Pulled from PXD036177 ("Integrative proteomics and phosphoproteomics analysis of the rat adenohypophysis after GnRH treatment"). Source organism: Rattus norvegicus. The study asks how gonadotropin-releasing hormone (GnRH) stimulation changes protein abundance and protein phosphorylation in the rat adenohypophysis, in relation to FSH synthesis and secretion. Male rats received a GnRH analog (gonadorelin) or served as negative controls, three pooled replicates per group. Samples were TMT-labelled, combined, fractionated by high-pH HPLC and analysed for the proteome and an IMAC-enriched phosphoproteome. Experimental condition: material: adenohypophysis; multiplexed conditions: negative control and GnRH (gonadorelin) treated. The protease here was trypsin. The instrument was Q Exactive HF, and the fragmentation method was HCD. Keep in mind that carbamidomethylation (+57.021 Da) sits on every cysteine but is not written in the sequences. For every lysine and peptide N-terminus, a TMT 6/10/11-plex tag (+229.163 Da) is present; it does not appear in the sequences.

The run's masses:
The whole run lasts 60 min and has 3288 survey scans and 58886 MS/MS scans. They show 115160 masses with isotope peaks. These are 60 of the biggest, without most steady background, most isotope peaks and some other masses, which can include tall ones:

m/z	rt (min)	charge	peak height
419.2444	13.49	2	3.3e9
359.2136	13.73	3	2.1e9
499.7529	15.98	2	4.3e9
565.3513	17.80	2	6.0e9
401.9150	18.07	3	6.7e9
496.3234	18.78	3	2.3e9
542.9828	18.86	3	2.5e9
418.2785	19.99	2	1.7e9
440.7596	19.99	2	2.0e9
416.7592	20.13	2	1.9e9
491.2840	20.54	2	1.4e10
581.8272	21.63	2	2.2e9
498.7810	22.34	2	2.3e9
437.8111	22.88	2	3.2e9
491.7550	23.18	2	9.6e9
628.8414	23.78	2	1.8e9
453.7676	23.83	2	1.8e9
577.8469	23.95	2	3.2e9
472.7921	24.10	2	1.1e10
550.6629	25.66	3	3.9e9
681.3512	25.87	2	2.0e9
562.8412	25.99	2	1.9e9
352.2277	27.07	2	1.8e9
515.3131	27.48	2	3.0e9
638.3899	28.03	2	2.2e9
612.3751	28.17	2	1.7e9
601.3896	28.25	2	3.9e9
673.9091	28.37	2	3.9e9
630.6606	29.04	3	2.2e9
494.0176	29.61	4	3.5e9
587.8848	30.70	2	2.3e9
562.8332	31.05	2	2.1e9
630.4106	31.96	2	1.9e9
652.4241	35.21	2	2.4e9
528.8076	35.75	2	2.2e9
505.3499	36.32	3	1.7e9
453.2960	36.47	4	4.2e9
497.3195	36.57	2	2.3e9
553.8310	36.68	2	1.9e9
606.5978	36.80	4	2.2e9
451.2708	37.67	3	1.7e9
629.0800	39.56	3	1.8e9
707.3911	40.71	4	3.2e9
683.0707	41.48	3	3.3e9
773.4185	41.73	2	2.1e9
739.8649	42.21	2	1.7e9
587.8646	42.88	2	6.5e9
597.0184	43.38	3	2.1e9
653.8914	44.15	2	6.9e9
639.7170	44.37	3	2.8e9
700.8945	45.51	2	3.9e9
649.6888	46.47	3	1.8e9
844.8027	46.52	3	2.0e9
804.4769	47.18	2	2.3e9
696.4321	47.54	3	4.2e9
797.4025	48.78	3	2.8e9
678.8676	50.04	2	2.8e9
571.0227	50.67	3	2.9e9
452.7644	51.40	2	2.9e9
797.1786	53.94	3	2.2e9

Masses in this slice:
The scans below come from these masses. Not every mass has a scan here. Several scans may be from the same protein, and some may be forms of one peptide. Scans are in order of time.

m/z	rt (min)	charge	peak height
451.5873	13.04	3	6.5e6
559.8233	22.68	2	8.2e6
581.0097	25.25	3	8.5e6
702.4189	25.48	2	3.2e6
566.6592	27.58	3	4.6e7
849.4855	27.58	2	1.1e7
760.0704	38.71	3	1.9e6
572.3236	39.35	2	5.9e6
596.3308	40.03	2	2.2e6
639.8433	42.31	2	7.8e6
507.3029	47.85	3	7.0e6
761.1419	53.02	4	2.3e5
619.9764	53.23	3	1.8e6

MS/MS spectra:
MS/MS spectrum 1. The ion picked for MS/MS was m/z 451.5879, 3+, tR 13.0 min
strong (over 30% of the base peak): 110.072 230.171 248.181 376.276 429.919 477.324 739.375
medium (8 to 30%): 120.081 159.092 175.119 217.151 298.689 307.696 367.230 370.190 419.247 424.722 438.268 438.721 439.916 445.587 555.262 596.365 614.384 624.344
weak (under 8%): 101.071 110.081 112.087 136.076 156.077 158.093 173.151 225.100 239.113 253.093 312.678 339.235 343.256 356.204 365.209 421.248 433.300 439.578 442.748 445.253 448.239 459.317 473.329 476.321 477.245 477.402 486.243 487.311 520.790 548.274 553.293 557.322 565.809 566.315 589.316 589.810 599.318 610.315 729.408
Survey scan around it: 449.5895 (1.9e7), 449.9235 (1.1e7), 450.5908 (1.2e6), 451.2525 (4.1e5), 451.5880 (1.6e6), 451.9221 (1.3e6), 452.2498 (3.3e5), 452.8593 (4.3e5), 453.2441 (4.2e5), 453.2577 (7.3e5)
Plausible peptides:
1. HAWDHTK [0.99]
From: Nucleolar protein 16 (Nop16, Q1RP77)
Identified fragments: 376.28 y1 +K, 477.32 y2 +T, 614.38 y3 +H, 307.70 y3^2, 729.41 y4 +D, 365.21 y4^2, 367.23 b1 +H, 438.27 b2 +A, 624.34 b3 +W, 312.68 b3^2, 739.38 b4 +D, 370.19 b4^2, 438.72 b5^2 +H, 459.32 y2-18, 298.69 y3-18^2, 356.20 y4-18^2, 339.24 a1, 445.59 precursor-18^3, 225.10 DH-28 internal, 239.11 HT internal, 253.09 DH internal, 110.07 imm. H, 159.09 imm. W, 230.17 cleaved tag

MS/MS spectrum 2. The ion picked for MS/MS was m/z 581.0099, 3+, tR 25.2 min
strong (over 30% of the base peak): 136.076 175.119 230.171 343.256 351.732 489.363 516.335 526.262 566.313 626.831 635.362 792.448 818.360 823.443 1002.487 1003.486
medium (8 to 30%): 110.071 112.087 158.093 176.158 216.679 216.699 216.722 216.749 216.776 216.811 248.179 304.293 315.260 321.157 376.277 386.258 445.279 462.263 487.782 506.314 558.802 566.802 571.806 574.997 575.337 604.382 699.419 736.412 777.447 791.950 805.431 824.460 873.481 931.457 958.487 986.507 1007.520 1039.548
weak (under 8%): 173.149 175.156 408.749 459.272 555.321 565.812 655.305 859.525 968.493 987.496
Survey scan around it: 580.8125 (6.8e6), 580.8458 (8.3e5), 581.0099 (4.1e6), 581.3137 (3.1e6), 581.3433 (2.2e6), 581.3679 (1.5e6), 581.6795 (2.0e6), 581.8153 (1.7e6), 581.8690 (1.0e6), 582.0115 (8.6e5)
Plausible peptides:
1. KDNTGYDLK [0.99]
From: D-2-hydroxyglutarate dehydrogenase, mitochondrial (D2hgdh, P84850)
Identified fragments: 376.28 y1 +K, 489.36 y2 +L, 604.38 y3 +D, 824.46 y5 +GY, 1039.55 y7 +NT, 351.73 b2^2 +KD, 408.75 b3^2 +N, 459.27 b4^2 +T, 487.78 b5^2 +G, 626.83 b7^2 +YD, 575.00 precursor-18^3, 575.34 precursor-17^3, 136.08 imm. Y, 230.17 cleaved tag

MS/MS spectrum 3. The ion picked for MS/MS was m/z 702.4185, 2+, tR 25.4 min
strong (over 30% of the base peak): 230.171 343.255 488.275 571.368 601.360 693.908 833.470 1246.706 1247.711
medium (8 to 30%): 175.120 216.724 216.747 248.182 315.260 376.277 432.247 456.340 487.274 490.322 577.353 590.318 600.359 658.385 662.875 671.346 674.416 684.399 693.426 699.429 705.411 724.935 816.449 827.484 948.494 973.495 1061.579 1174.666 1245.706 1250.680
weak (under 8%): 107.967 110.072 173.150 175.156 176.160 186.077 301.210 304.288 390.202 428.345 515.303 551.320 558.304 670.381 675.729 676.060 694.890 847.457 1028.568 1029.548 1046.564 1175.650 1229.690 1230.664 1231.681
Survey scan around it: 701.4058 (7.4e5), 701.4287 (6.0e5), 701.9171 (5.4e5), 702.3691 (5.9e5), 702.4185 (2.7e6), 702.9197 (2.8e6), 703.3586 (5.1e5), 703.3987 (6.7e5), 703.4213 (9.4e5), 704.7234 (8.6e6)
Plausible peptides:
1. LIDQQSNK [0.99]
From: a variant or close relative of SWI/SNF related, matrix associated, actin dependent regulator of chromatin, subfamily a, member 5 (Smarca5, A0A8I5ZQQ5)
Identified fragments: 376.28 y1 +K, 490.32 y2 +N, 577.35 y3 +S, 705.41 y4 +Q, 833.47 y5 +Q, 948.49 y6 +D, 1061.58 y7 +I, 343.26 b1 +L, 456.34 b2 +I, 571.37 b3 +D, 699.43 b4 +Q, 827.48 b5 +Q, 1028.57 b7 +SN, 816.45 y5-17, 315.26 a1, 428.35 a2, 693.91 precursor-17^2, 230.17 cleaved tag

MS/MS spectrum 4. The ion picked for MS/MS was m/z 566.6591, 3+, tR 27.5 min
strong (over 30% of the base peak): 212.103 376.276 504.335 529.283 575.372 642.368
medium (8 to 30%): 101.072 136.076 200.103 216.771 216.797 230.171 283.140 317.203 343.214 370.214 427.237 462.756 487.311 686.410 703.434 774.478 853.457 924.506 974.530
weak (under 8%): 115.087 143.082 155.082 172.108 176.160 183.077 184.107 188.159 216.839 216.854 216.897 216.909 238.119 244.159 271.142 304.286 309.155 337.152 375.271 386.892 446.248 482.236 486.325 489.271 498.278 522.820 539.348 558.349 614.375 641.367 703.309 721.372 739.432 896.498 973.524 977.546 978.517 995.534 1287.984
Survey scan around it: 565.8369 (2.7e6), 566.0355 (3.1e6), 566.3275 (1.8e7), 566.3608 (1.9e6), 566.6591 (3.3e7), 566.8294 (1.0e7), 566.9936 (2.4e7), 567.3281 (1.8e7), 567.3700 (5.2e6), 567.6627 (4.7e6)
Plausible peptides:
1. SPDLPNAAQAQK [0.99]
From: SWI/SNF related, matrix associated, actin dependent regulator of chromatin, subfamily a, member 5 (Smarca5, A0A8I5ZQQ5)
Identified fragments: 376.28 y1 +K, 504.34 y2 +Q, 575.37 y3 +A, 703.43 y4 +Q, 774.48 y5 +A, 317.20 b1 +S, 529.28 b3 +PD, 642.37 b4 +L, 739.43 b5 +P, 853.46 b6 +N, 924.51 b7 +A, 995.53 b8 +A, 486.33 y2-18, 487.31 y2-17, 244.16 y2-17^2, 558.35 y3-17, 686.41 y4-17, 978.52 b8-17, 614.38 a4, 115.09 AA-28 internal, 143.08 AA internal, 172.11 AQ-28 internal, 184.11 PN-28 internal, 200.10 AQ internal, 212.10 PN internal, 271.14 AAQ internal, 283.14 PNA internal, 482.24 PNAAQ internal, 101.07 imm. Q, 230.17 cleaved tag

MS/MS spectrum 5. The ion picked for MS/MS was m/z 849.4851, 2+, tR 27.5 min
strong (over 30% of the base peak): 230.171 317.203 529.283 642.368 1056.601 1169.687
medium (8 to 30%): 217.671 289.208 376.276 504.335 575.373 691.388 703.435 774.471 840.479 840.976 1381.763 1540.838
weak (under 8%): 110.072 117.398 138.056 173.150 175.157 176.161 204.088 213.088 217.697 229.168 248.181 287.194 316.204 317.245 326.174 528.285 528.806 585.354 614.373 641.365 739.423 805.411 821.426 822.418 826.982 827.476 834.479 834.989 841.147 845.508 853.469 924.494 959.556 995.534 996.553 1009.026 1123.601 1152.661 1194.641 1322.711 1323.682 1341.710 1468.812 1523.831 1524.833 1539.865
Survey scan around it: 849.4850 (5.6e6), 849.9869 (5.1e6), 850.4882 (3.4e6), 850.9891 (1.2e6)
Same neutral mass as scan 4, in a different charge state and at about the same time. Shared peaks include that scan's b6, b7, b8, y1, y2, y3, y4 and y5.
Plausible peptides:
1. SPDLPNAAQAQK [0.99]
From: SWI/SNF related, matrix associated, actin dependent regulator of chromatin, subfamily a, member 5 (Smarca5, A0A8I5ZQQ5)
Identified fragments: 376.28 y1 +K, 504.34 y2 +Q, 575.37 y3 +A, 703.44 y4 +Q, 774.47 y5 +A, 845.51 y6 +A, 959.56 y7 +N, 1056.60 y8 +P, 528.81 y8^2, 1169.69 y9 +L, 585.35 y9^2, 1381.76 y11 +PD, 691.39 y11^2, 317.20 b1 +S, 529.28 b3 +PD, 642.37 b4 +L, 739.42 b5 +P, 853.47 b6 +N, 924.49 b7 +A, 995.53 b8 +A, 1123.60 b9 +Q, 1194.64 b10 +A, 1322.71 b11 +Q, 1152.66 y9-17, 289.21 a1, 614.37 a4, 840.48 precursor-18^2, 840.98 precursor-17^2, 213.09 PD internal, 326.17 PDL internal, 230.17 cleaved tag

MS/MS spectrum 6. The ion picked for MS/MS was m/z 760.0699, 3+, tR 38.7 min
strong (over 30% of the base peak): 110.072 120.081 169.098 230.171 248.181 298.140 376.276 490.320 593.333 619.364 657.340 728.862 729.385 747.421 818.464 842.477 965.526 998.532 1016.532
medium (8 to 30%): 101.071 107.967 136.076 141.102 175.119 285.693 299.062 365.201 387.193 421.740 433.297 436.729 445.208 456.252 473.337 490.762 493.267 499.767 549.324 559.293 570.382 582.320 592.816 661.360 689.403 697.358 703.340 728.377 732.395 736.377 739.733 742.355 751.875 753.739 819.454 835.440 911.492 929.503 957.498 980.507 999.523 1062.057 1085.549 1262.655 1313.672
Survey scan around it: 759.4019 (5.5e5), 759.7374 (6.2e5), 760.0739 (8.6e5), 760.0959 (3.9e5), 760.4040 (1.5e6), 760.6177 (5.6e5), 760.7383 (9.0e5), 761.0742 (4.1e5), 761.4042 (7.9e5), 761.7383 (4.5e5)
Plausible peptides:
1. HAGSFLSSPAEFAQENK [0.99]
From: Lysine-specific demethylase (Kdm3b, A0A8I5ZXX2)
Identified fragments: 376.28 y1 +K, 490.32 y2 +N, 619.36 y3 +E, 747.42 y4 +Q, 818.46 y5 +A, 965.53 y6 +F, 1262.66 y9 +PAE, 582.32 b4, 729.39 b5 +F, 365.20 b5^2, 842.48 b6 +L, 421.74 b6^2, 929.50 b7 +S, 1016.53 b8 +S, 592.82 b10^2 +PA, 1313.67 b11 +E, 657.34 b11^2, 911.49 b7-18, 456.25 b7-18^2, 998.53 b8-18, 499.77 b8-18^2, 141.10 PA-28 internal, 169.10 PA internal, 298.14 PAE internal, 445.21 PAEF internal, 101.07 imm. Q, 110.07 imm. H, 120.08 imm. F, 230.17 cleaved tag

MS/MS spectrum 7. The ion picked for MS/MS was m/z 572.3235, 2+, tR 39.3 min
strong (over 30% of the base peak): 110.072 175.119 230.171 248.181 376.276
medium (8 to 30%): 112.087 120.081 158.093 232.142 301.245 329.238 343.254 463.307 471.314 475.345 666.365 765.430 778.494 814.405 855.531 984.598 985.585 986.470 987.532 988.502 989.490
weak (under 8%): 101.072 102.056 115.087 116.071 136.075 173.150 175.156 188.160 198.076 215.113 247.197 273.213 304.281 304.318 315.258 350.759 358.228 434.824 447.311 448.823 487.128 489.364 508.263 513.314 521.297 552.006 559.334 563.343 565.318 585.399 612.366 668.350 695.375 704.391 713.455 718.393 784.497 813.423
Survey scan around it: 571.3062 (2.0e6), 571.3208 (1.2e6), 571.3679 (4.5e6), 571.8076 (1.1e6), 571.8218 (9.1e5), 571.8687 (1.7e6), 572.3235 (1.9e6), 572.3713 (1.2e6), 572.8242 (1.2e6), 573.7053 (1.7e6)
Plausible peptides:
1. TFSTVFGR [0.99]
From: Lysine-specific demethylase (Kdm3b, A0A8I5ZXX2)
Identified fragments: 175.12 y1 +R, 232.14 y2 +G, 813.42 y7, 565.32 b3 +TFS, 666.37 b4 +T, 765.43 b5 +V, 158.09 y1-17, 215.11 y2-17, 112.09 imm. R-17, 120.08 imm. F, 230.17 cleaved tag

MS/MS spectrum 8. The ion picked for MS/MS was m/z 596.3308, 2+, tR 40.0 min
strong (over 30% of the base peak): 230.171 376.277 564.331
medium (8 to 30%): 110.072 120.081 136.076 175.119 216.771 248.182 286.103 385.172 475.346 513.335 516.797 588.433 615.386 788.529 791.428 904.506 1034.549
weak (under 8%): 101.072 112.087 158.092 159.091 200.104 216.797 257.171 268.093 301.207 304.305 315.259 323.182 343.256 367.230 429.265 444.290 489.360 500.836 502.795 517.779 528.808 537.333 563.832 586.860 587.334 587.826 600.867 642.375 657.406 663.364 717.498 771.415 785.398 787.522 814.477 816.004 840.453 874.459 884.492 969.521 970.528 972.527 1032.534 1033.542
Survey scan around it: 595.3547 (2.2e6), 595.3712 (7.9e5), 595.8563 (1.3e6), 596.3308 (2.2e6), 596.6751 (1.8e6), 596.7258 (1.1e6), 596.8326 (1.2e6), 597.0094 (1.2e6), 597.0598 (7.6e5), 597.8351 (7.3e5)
Plausible peptides: unassigned
Some peaks fit a peptide that may have been co-isolated: AQFSQILEEHK (3+), giving 376.28 y1, 429.27 b2, 513.34 y2, 642.38 y3, 663.36 b4, 771.42 y4, 791.43 b5, 904.51 b6

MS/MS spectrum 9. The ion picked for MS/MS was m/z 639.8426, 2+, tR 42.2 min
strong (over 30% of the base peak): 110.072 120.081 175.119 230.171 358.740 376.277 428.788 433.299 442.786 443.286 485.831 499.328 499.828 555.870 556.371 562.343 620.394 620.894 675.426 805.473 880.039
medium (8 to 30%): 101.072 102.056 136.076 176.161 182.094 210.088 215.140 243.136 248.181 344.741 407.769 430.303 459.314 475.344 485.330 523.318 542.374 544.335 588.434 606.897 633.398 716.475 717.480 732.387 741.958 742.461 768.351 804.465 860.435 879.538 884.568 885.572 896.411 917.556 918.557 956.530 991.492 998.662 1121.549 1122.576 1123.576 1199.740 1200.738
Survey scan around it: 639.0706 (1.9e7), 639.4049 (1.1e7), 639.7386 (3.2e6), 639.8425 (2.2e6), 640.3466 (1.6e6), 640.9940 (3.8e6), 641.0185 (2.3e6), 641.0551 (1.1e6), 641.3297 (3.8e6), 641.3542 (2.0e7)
Plausible peptides:
1. EEMLQMIR [0.90]
From: a variant or close relative of SWI/SNF related, matrix associated, actin dependent regulator of chromatin, subfamily a, member 5 (Smarca5, A0A8I5ZQQ5)
Identified fragments: 175.12 y1 +R, 732.39 b4, 860.44 b5 +Q, 991.49 b6 +M, 101.07 imm. Q, 102.06 imm. E, 230.17 cleaved tag
Looks chimeric with: KEPALLELEGK (3+), giving 376.28 y1, 433.30 y2, 562.34 y3, 675.43 y4, 716.48 b2, 804.47 y5, 917.56 y6

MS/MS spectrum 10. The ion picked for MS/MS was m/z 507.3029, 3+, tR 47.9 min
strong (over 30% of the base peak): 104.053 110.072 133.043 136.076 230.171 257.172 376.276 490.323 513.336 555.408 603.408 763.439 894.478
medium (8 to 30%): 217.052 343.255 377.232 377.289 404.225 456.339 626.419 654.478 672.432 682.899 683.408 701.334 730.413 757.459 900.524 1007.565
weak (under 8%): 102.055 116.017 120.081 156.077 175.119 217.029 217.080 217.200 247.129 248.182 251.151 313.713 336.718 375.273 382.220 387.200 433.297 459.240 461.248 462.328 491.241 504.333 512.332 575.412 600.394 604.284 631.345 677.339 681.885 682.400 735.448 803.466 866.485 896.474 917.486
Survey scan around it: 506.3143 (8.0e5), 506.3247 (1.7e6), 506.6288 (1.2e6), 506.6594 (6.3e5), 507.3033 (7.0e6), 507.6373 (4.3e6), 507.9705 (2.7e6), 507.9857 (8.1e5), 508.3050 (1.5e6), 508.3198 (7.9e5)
Plausible peptides:
1. FLICMLHK [0.99]
From: SWI/SNF related, matrix associated, actin dependent regulator of chromatin, subfamily a, member 5 (Smarca5, A0A8I5ZQQ5)
Identified fragments: 376.28 y1 +K, 513.34 y2 +H, 257.17 y2^2, 626.42 y3 +L, 313.71 y3^2, 757.46 y4 +M, 917.49 y5 +C, 490.32 b2 +FL, 603.41 b3 +I, 763.44 b4 +C, 894.48 b5 +M, 1007.57 b6 +L, 462.33 a2, 575.41 a3, 735.45 a4, 866.49 a5, 251.15 LH internal, 104.05 imm. M, 110.07 imm. H, 120.08 imm. F, 133.04 imm. C(cam), 230.17 cleaved tag

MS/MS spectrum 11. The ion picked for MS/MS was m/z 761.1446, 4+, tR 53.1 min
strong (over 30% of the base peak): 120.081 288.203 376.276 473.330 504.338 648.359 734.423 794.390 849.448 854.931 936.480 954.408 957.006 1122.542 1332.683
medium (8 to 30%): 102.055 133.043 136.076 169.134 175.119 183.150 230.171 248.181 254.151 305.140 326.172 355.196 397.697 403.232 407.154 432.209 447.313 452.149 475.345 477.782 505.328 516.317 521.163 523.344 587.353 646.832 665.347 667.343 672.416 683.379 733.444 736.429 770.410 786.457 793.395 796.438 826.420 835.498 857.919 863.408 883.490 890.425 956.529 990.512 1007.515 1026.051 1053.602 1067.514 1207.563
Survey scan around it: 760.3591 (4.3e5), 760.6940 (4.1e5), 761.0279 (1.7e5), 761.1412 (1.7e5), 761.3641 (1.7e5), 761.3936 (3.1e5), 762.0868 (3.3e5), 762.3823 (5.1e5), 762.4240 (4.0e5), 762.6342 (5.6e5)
Plausible peptides: none found

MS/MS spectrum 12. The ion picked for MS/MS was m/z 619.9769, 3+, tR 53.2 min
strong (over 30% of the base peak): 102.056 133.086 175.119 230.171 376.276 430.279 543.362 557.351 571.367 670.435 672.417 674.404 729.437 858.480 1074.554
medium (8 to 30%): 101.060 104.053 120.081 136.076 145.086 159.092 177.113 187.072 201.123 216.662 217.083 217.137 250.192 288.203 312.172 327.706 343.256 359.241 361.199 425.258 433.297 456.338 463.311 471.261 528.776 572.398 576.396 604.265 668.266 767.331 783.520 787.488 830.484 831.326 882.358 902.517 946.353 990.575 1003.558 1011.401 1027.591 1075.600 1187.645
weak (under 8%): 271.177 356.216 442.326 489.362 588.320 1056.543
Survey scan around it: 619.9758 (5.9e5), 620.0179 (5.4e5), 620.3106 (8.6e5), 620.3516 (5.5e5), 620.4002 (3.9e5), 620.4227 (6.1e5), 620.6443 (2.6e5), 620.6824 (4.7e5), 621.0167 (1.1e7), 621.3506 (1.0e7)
Plausible peptides:
1. VLDILEDYCM(ox)WR [0.98]
From: SWI/SNF related, matrix associated, actin dependent regulator of chromatin, subfamily a, member 5 (Smarca5, A0A8I5ZQQ5)
Identified fragments: 175.12 y1 +R, 361.20 y2 +W, 668.27 y4 +CM(ox), 831.33 y5 +Y, 946.35 y6 +D, 442.33 b2 +VL, 557.35 b3 +D, 670.44 b4 +I, 783.52 b5 +L, 1027.59 b7 +ED, 604.27 y4-64, 767.33 y5-64, 882.36 y6-64, 1011.40 y7-64, 356.22 ILE internal, 102.06 imm. E, 104.05 imm. M, 136.08 imm. Y, 159.09 imm. W, 230.17 cleaved tag

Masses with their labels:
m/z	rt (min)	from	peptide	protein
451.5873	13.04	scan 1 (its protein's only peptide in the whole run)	HAWDHTK	Nop16 (rests on one peptide)
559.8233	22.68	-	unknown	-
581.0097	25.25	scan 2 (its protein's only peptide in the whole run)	KDNTGYDLK	D2hgdh (rests on one peptide)
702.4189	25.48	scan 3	LIDQQSNK	a variant or close relative of Smarca5
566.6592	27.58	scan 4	SPDLPNAAQAQK	Smarca5
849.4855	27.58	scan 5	SPDLPNAAQAQK	Smarca5
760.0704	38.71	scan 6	HAGSFLSSPAEFAQENK	Kdm3b
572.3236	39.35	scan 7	TFSTVFGR	Kdm3b
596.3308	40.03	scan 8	unknown	-
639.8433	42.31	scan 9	EEMLQMIR	a variant or close relative of Smarca5
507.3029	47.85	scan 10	FLICMLHK	Smarca5
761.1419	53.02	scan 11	unknown	-
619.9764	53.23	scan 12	VLDILEDYCM(ox)WR	Smarca5

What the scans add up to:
- Scans 3, 4, 5, 9, 10 and 12: 5 peptides of SWI/SNF related, matrix associated, actin dependent regulator of chromatin, subfamily a, member 5 (Smarca5, A0A8I5ZQQ5) or of its close relatives.
- Scans 6 and 7: 2 peptides of Lysine-specific demethylase (Kdm3b, A0A8I5ZXX2). These scans cover residues 765-789 of its 1762 residues.